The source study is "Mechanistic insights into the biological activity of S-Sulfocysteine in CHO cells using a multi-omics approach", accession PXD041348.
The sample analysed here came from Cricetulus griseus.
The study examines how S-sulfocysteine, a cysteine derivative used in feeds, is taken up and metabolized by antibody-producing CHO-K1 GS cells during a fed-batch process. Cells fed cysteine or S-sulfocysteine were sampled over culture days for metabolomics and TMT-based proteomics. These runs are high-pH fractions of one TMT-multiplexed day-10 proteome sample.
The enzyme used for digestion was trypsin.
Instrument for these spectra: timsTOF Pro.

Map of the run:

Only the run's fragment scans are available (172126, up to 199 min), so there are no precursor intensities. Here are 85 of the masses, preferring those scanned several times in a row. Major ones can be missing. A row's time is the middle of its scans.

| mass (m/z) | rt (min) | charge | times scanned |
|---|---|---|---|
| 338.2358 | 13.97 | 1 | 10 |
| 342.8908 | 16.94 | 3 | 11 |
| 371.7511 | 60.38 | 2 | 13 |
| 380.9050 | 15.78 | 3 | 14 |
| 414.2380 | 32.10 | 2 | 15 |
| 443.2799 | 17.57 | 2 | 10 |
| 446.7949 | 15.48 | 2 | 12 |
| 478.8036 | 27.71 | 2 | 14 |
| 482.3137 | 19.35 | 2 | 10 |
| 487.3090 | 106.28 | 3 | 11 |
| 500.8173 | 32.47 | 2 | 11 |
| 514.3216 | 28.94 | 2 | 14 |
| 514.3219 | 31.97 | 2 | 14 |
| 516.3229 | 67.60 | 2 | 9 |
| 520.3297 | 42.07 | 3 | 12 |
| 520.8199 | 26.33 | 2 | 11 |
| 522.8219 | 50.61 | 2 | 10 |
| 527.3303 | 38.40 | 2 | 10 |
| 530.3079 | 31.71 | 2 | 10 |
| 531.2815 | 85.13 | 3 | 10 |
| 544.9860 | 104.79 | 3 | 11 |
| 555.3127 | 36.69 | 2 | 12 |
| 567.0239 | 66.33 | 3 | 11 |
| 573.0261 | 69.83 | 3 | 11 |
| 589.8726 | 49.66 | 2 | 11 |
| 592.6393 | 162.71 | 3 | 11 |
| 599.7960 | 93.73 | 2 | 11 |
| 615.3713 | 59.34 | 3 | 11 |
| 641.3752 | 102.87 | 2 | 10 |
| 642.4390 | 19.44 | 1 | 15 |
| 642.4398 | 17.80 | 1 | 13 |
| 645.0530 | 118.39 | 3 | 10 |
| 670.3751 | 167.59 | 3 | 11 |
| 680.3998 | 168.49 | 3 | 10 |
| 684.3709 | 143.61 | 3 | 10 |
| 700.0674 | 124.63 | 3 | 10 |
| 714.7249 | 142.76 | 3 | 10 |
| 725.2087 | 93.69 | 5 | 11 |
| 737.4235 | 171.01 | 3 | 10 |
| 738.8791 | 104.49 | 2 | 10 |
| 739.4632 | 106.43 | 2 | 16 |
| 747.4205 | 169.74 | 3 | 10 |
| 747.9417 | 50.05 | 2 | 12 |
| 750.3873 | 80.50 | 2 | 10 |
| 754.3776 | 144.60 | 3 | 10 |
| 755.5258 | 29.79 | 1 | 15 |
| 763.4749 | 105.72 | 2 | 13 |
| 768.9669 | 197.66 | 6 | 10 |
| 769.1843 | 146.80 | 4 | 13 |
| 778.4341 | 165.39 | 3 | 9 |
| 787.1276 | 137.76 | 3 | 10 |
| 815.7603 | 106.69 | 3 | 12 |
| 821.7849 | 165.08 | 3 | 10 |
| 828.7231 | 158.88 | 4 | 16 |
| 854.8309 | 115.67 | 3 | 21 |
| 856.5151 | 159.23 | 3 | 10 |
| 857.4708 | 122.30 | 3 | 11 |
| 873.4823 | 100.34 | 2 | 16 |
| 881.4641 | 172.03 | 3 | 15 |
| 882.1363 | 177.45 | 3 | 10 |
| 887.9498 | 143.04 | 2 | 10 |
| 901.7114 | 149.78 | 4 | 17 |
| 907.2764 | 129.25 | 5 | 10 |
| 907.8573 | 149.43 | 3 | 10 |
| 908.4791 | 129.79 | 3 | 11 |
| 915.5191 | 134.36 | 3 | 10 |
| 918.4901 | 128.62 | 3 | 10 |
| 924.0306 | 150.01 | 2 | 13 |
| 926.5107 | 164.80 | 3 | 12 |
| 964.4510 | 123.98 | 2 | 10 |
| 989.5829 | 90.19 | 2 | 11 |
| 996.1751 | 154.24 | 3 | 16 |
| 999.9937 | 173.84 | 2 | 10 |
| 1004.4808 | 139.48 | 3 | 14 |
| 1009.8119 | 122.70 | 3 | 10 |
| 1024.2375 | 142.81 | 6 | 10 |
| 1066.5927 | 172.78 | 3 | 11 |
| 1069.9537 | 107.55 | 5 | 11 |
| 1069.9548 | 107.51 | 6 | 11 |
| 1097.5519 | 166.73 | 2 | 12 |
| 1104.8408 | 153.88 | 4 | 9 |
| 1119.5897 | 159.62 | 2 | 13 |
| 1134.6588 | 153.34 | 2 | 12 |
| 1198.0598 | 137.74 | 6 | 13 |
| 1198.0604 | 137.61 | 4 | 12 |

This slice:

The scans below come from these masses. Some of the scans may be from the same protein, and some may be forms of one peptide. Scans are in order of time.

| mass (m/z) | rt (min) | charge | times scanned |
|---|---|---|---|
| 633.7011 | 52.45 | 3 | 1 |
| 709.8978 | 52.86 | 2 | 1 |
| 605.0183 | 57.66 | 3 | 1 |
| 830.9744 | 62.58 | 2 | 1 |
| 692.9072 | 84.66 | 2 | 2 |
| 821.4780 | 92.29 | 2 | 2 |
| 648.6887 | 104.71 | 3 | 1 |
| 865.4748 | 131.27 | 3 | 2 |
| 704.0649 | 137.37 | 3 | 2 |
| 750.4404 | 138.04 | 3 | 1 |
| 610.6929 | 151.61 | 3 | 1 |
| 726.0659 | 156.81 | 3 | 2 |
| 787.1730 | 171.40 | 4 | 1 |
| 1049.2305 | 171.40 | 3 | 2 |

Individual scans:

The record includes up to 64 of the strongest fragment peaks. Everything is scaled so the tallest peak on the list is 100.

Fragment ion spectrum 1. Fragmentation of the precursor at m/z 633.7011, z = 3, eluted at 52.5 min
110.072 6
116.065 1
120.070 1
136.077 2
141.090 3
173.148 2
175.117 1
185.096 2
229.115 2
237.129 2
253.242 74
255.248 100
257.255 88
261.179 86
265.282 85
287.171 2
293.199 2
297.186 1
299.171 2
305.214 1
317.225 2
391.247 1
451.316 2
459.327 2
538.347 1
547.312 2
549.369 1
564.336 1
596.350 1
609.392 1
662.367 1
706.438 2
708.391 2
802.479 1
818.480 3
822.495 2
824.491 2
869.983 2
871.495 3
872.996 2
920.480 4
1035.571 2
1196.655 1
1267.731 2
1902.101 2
Peak identities: 451.316 is y1 +K(tmtpro), 708.391 is y3 +C(cam)P, 920.480 is y5 +PD, 547.312 is b3 +(tmtpro)-GGQ, 596.350 is b6 2+ +K(tmtpro)PD, 305.214 is tag ion
Call: (tmtpro)-GGQK(tmtpro)PDC(cam)PK(tmtpro) 0.90

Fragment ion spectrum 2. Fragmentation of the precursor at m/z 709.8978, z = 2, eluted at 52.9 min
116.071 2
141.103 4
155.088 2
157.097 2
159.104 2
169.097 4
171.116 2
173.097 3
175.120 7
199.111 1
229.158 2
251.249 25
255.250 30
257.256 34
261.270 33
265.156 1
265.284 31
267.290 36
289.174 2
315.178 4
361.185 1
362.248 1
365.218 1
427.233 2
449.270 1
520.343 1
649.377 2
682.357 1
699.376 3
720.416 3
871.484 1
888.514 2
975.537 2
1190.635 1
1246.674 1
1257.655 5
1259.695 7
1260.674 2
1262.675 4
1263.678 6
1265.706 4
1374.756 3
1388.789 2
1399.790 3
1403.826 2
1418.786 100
Peak identities: 175.120 is y1 +R, 699.376 is y7, 449.270 is b2 +(tmtpro)-GS, 649.377 is b4 +VT, 720.416 is b5 +A, 888.514 is b7 +PA, 975.537 is b8 +S, 427.233 is y4-NH3, 682.357 is y7-NH3, 520.343 is a3, 1418.786 is precursor
Call: (tmtpro)-GSVTAPASPTAR 0.90

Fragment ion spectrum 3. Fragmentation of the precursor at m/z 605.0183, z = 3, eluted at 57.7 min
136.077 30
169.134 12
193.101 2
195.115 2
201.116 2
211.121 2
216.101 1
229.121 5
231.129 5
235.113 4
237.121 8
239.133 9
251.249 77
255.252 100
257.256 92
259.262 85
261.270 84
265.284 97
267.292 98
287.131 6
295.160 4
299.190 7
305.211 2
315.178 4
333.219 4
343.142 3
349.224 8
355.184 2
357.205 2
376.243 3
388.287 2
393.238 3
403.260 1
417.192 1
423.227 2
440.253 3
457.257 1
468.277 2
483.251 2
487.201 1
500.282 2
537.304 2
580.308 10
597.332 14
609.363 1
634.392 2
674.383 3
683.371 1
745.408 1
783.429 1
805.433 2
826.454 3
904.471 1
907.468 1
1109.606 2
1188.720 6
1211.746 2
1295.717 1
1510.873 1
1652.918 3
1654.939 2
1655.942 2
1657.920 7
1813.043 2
Peak identities: 500.282 is y4, 597.332 is y5 +P, 468.277 is b1 +(tmtpro)-Y, 683.371 is b3 +SQ, 287.131 is y2-NH3, 483.251 is y4-NH3, 580.308 is y5-NH3, 537.304 is b2-H2O, 1813.043 is precursor, 136.077 is immonium Y
Call: (tmtpro)-YSQTK(tmtpro)PPVER 0.90

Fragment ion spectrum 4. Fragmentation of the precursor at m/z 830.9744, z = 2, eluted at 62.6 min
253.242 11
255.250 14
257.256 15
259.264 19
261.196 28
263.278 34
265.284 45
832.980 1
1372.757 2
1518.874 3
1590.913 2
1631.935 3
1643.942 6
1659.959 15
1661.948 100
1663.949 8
Peak identities: none
Call: no reliable match

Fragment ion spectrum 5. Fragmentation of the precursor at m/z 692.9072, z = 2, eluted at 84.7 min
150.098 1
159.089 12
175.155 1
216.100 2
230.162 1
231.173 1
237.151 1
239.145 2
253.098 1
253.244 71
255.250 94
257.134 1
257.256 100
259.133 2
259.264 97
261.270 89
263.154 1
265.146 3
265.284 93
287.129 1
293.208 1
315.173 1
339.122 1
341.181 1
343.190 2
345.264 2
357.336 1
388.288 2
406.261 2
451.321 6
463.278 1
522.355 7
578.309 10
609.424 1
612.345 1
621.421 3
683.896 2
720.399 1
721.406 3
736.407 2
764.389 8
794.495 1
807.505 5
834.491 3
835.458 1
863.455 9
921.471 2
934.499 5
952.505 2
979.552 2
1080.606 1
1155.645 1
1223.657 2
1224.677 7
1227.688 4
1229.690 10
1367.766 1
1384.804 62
Peak identities: 451.321 is y1 +K(tmtpro), 522.355 is y2 +A, 621.421 is y3 +V, 807.505 is y4 +W, 979.552 is y6 +GD, 406.261 is b1 +(tmtpro)-T, 463.278 is b2 +G, 578.309 is b3 +D, 764.389 is b4 +W, 863.455 is b5 +V, 934.499 is b6 +A, 835.458 is a5, 683.896 is precursor-H2O 2+, 1384.804 is precursor, 159.089 is immonium W
Call: (tmtpro)-TGDWVAK(tmtpro) 0.90

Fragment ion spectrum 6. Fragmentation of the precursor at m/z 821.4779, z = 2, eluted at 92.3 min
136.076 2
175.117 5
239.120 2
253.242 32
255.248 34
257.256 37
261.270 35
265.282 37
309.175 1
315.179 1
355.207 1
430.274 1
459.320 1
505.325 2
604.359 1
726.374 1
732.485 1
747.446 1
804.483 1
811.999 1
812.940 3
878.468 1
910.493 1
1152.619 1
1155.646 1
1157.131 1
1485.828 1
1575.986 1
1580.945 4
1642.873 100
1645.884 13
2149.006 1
Peak identities: 726.374 is y3 +DC(cam)K(tmtpro), 910.493 is y5 +AL, 505.325 is b2 +(tmtpro)-TV
Call: (tmtpro)-TVGAVALDC(cam)K(tmtpro) 0.45

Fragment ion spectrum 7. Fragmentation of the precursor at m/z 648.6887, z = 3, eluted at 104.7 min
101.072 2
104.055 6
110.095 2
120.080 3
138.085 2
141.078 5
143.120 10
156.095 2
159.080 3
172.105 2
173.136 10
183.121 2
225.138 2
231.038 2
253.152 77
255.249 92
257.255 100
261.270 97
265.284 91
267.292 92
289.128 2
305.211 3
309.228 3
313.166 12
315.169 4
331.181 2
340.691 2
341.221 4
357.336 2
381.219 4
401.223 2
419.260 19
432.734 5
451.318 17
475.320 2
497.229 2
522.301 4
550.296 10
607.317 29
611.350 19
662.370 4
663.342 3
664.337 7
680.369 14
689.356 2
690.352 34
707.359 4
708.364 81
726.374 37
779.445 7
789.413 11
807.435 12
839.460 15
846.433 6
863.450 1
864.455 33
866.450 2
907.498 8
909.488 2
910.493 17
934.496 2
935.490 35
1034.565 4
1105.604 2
Peak identities: 451.318 is y1 +K(tmtpro), 611.350 is y2 +C(cam), 726.374 is y3 +D, 839.460 is y4 +L, 910.493 is y5 +A, 419.260 is b1 +(tmtpro)-N, 550.296 is b2 +M, 607.317 is b3 +G, 708.364 is b4 +T, 807.435 is b5 +V, 864.455 is b6 +G, 935.490 is b7 +A, 1034.565 is b8 +V, 1105.604 is b9 +A, 690.352 is b4-H2O, 522.301 is a2, 680.369 is a4, 907.498 is a7, 104.055 is immonium M, 305.211 is tag ion
Call: (tmtpro)-NMGTVGAVALDC(cam)K(tmtpro) 0.99

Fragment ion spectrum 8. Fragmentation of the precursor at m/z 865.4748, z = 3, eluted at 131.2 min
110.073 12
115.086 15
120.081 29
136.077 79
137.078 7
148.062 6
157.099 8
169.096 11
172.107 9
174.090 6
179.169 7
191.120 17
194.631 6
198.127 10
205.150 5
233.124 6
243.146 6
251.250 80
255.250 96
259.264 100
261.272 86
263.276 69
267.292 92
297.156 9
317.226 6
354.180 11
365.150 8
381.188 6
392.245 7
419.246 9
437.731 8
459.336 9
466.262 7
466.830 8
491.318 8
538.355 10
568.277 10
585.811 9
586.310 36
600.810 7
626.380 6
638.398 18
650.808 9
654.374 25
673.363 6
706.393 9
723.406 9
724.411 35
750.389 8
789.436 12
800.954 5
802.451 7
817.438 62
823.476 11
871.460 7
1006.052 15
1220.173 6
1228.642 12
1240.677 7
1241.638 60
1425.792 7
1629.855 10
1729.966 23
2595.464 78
Peak identities: 724.411 is y4, 823.476 is y5 +V, 1240.677 is y9, 392.245 is b1 +(tmtpro)-S, 491.318 is b2 +V, 654.374 is b3 +Y, 817.438 is b4 +Y, 1241.638 is b8, 706.393 is y4-H2O, 626.380 is a3, 789.436 is a4, 120.081 is immonium F, 136.077 is immonium Y
Call: (tmtpro)-SVYYPQQAIAFAQVSGEK(tmtpro) 0.99

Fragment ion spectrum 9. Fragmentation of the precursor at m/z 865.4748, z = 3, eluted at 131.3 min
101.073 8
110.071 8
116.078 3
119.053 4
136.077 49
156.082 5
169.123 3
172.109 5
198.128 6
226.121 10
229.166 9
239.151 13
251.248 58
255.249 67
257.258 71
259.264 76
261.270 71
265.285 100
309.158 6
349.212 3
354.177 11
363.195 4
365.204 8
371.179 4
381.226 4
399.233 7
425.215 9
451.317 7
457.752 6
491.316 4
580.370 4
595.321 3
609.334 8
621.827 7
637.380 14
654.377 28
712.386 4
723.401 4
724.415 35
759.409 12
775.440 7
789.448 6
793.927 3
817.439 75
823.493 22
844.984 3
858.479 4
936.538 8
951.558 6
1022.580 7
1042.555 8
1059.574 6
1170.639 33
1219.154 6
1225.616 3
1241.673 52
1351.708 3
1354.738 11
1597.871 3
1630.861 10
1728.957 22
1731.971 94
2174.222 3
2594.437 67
The same precursor as scan 8 and at about the same time. The peaks in common include scan 8's b2, b3, b4, y4 and y5.
Peak identities: 451.317 is y1 +K(tmtpro), 580.370 is y2 +E, 637.380 is y3 +G, 724.415 is y4 +S, 823.493 is y5 +V, 951.558 is y6 +Q, 1022.580 is y7 +A, 491.316 is b2 +(tmtpro)-SV, 654.377 is b3 +Y, 817.439 is b4 +Y, 1042.555 is b6 +PQ, 1241.673 is b8 +QA, 1354.738 is b9 +I, 789.448 is a4, 354.177 is int PQQ, 425.215 is int PQQA, 609.334 is int PQQAIA, 136.077 is immonium Y
Call: (tmtpro)-SVYYPQQAIAFAQVSGEK(tmtpro) 0.99

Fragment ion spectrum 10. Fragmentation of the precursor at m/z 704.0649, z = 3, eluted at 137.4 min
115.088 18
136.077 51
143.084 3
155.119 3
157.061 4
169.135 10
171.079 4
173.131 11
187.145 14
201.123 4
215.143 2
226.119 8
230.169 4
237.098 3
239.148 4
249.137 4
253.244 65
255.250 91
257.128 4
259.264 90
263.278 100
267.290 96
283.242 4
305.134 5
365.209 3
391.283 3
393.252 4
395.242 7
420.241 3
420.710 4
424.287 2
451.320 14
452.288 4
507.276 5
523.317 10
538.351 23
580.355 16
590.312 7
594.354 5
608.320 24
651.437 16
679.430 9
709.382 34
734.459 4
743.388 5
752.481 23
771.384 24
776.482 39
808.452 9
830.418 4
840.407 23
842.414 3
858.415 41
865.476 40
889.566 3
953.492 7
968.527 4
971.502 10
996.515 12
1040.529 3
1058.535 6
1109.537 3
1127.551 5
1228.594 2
Peak identities: 451.320 is y1 +K(tmtpro), 580.355 is y2 +E, 679.430 is y3 +V, 776.482 is y4 +P, 889.566 is y5 +I, 452.288 is b1 +(tmtpro)-F, 523.317 is b2 +A, 594.354 is b3 +A, 709.382 is b4 +D, 808.452 is b5 +V, 865.476 is b6 +G, 996.515 is b7 +M, 424.287 is a1
Call: (tmtpro)-FAADVGMPQIPVEK(tmtpro) 0.99

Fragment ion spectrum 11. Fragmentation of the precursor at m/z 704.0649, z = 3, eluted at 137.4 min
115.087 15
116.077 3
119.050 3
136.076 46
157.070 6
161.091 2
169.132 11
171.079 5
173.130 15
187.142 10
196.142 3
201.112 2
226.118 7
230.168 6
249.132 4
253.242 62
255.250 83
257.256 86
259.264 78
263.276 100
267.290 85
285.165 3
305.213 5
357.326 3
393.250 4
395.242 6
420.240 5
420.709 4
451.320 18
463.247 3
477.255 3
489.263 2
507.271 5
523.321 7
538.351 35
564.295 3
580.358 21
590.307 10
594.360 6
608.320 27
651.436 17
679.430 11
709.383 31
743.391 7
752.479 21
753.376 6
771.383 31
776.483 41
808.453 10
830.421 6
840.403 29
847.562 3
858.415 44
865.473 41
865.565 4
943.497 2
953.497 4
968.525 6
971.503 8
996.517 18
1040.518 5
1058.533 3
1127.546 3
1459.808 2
The same precursor as scan 10 and at about the same time. Shared peaks include scan 10's b4, b5, b6, b7, y1, y2, y3 and y4.
Peak identities: 451.320 is y1 +K(tmtpro), 580.358 is y2 +E, 679.430 is y3 +V, 776.483 is y4 +P, 523.321 is b2 +(tmtpro)-FA, 594.360 is b3 +A, 709.383 is b4 +D, 808.453 is b5 +V, 865.473 is b6 +G, 996.517 is b7 +M, 968.525 is a7, 305.213 is tag ion
Call: (tmtpro)-FAADVGMPQIPVEK(tmtpro) 0.99

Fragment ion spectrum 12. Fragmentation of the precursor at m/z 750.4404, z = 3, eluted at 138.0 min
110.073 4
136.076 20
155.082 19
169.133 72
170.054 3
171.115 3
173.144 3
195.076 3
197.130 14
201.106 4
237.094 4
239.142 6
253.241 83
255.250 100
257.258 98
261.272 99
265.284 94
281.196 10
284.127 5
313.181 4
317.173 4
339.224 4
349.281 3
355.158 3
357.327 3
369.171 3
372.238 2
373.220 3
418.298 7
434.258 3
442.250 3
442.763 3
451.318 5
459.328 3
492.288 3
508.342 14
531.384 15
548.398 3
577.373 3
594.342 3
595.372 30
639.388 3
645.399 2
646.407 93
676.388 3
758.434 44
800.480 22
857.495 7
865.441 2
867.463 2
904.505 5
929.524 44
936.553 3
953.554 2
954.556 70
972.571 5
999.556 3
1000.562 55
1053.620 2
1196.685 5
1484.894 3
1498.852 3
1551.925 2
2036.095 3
Peak identities: 451.318 is y1 +K(tmtpro), 508.342 is y2 +G, 595.372 is y3 +S, 758.434 is y4 +Y, 857.495 is y5 +V, 954.556 is y6 +P, 1053.620 is y7 +V, 418.298 is b1 +(tmtpro)-L, 531.384 is b2 +L, 646.407 is b3 +D, 800.480 is b5 +PG, 929.524 is b6 +E, 1000.562 is b7 +A, 1196.685 is b9 +PV, 936.553 is y6-H2O, 972.571 is a7, 355.158 is int PGEA, 136.076 is immonium Y
Call: (tmtpro)-LLDPGEAPVVPVYSGK(tmtpro) 0.99

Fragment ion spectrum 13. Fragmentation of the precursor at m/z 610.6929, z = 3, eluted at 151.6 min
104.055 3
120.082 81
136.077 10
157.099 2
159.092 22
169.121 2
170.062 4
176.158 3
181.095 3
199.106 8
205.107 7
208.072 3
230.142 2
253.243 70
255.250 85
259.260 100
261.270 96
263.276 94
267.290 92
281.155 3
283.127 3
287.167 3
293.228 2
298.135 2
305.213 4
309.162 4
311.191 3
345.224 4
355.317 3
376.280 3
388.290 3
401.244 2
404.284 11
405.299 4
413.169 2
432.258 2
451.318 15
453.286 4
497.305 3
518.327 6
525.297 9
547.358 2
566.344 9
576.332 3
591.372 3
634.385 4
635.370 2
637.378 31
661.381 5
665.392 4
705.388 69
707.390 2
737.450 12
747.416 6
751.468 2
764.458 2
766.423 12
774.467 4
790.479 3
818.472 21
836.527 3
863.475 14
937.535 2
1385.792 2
Peak identities: 451.318 is y1 +K(tmtpro), 525.297 is b2 +(tmtpro)-GY, 737.450 is b4 +IV, 836.527 is b5 +V, 497.305 is a2, 136.077 is immonium Y, 159.092 is immonium W, 305.213 is tag ion
Call: (tmtpro)-GYIVVEDLWK(tmtpro) 0.60
Another precursor seems to contribute: (tmtpro)-VWDLFPEADK(tmtpro), charge 3, m/z 610.01; its peaks: 566.344 is y2, 705.388 is b3, 766.423 is y4, 818.472 is b4, 863.475 is y5

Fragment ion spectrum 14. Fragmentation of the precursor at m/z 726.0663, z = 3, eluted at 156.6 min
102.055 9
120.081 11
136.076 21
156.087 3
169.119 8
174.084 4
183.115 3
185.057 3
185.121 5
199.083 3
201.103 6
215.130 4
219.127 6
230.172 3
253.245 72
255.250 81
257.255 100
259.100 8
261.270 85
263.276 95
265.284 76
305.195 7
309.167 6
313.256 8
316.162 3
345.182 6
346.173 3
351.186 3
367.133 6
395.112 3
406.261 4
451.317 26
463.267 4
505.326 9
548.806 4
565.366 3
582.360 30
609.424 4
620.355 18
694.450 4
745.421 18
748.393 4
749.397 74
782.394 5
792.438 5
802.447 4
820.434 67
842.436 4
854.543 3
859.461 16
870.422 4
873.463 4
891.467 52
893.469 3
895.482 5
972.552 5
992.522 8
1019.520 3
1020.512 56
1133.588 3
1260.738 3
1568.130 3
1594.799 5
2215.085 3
Peak identities: 451.317 is y1 +K(tmtpro), 582.360 is y2 +M, 745.421 is y3 +Y, 859.461 is y4 +N, 972.552 is y5 +L, 406.261 is b1 +(tmtpro)-T, 505.326 is b2 +V, 620.355 is b3 +D, 749.397 is b4 +E, 820.434 is b5 +A, 891.467 is b6 +A, 1020.512 is b7 +E, 1133.588 is b8 +L, 842.436 is y4-NH3, 873.463 is b6-H2O, 792.438 is a5, 992.522 is a7, 102.055 is immonium E, 136.076 is immonium Y
Call: (tmtpro)-TVDEAAELALNYMK(tmtpro) 0.99

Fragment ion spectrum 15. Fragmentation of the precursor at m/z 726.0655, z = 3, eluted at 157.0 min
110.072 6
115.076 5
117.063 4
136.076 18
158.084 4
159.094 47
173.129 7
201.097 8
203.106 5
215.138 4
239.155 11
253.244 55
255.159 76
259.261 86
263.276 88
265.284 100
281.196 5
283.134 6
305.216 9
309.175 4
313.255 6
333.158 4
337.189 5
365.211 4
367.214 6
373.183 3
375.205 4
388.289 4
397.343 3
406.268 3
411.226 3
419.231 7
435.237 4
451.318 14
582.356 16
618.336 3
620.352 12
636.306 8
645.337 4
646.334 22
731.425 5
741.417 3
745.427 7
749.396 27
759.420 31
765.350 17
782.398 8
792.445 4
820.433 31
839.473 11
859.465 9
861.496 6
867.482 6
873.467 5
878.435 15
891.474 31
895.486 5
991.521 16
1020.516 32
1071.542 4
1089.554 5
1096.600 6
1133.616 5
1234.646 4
Same precursor as scan 14 and at about the same time. The peaks in common include scan 14's b4, b5, b6, b7, y1, y2, y3 and y4.
Peak identities: 451.318 is y1 +K(tmtpro), 582.356 is y2 +M, 745.427 is y3 +Y, 859.465 is y4 +N, 406.268 is b1 +(tmtpro)-T, 620.352 is b3 +VD, 749.396 is b4 +E, 820.433 is b5 +A, 891.474 is b6 +A, 1020.516 is b7 +E, 1133.616 is b8 +L, 873.467 is b6-H2O, 792.445 is a5, 136.076 is immonium Y, 305.216 is tag ion
Call: (tmtpro)-TVDEAAELALNYMK(tmtpro) 0.99

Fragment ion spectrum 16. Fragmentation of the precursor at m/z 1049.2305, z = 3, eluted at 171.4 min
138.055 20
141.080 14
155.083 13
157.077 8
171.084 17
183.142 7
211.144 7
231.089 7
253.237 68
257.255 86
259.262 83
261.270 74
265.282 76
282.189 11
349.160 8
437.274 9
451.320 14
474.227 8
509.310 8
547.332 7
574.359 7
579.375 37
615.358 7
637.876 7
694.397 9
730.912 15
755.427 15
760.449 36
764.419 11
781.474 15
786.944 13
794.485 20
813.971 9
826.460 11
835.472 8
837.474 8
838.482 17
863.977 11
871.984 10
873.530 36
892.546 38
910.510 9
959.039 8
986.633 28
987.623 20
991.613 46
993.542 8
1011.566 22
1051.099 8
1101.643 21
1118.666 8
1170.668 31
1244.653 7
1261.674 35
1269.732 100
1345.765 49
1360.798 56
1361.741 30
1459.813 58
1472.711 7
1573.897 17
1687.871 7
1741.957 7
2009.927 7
Peak identities: 451.320 is y1 +K(tmtpro), 579.375 is y2 +Q, 781.474 is y4 +TT, 910.510 is y5 +E, 1011.566 is y6 +T, 1472.711 is y11, 760.449 is b5, 873.530 is b6 +I, 986.633 is b7 +I, 1101.643 is b8 +D, 1261.674 is b9 +C(cam), 1459.813 is b11 +VV, 993.542 is y6-H2O
Call: (tmtpro)-LGVADIIDC(cam)VVLTSSSEATETTQK(tmtpro) 0.99

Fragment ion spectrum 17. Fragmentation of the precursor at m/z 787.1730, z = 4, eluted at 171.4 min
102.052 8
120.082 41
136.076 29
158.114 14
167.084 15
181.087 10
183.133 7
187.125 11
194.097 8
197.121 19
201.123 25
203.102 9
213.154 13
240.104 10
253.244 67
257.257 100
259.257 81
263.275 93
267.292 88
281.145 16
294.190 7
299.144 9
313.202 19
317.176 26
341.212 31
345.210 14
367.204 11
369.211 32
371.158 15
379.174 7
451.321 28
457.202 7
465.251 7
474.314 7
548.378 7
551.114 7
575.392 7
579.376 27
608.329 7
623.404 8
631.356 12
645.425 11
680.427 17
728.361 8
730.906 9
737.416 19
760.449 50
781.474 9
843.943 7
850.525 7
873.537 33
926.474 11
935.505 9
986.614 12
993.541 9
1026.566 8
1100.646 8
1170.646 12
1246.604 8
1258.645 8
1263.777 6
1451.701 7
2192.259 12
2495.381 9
The same neutral mass as scan 16, at another charge and at about the same time. Shared peaks include scan 16's b5, b6, b7, y1, y2 and y4.
Peak identities: 451.321 is y1 +K(tmtpro), 579.376 is y2 +Q, 680.427 is y3 +T, 781.474 is y4 +T, 843.943 is y13 2+, 645.425 is b4, 760.449 is b5 +D, 873.537 is b6 +I, 986.614 is b7 +I, 993.541 is y6-H2O, 728.361 is y11-NH3 2+
Call: (tmtpro)-LGVADIIDC(cam)VVLTSSSEATETTQK(tmtpro) 0.90

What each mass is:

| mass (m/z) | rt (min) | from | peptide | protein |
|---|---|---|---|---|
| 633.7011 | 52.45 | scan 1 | (tmtpro)-GGQK(tmtpro)PDC(cam)PK(tmtpro) | Asrgl1 |
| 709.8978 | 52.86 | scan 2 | (tmtpro)-GSVTAPASPTAR | Asrgl1 |
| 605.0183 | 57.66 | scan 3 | (tmtpro)-YSQTK(tmtpro)PPVER | Apoo |
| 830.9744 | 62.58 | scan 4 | unknown | - |
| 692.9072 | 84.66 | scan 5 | (tmtpro)-TGDWVAK(tmtpro) | Asrgl1 |
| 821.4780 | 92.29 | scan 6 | (tmtpro)-TVGAVALDC(cam)K(tmtpro) (only a guess) | Asrgl1, if the peptide is right |
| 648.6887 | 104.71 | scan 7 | (tmtpro)-NMGTVGAVALDC(cam)K(tmtpro) | Asrgl1 |
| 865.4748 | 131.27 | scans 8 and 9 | (tmtpro)-SVYYPQQAIAFAQVSGEK(tmtpro) | Apoo |
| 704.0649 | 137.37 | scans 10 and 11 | (tmtpro)-FAADVGMPQIPVEK(tmtpro) | Asrgl1 |
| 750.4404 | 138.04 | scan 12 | (tmtpro)-LLDPGEAPVVPVYSGK(tmtpro) | Nfatc2ip |
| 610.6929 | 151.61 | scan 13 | (tmtpro)-GYIVVEDLWK(tmtpro) (uncertain) | Apoo, if the peptide is right |
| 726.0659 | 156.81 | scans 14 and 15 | (tmtpro)-TVDEAAELALNYMK(tmtpro) | Asrgl1 |
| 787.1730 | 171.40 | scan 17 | (tmtpro)-LGVADIIDC(cam)VVLTSSSEATETTQK(tmtpro) | Nfatc2ip |
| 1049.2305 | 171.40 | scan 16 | (tmtpro)-LGVADIIDC(cam)VVLTSSSEATETTQK(tmtpro) | Nfatc2ip |

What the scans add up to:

- Scans 1, 2, 5, 7, 10, 11, 14 and 15: 6 peptides of Isoaspartyl peptidase/L-asparaginase (Asrgl1, A0A9J7JDP9). These scans cover residues 15-26, 155-168, 186-207, 273-286 and 301-307 of its 389 residues. Scan 6 may belong here too.
- Scans 3, 8 and 9: 2 peptides of MICOS complex subunit (Apoo, A0A9J7K228). These scans cover residues 127-136 and 193-210 of its 243 residues. Scan 13 may belong here too.
- Scans 12, 16 and 17: 2 peptides of NFATC2-interacting protein (Nfatc2ip, G3I7M7). These scans cover residues 109-124 and 320-343 of its 415 residues.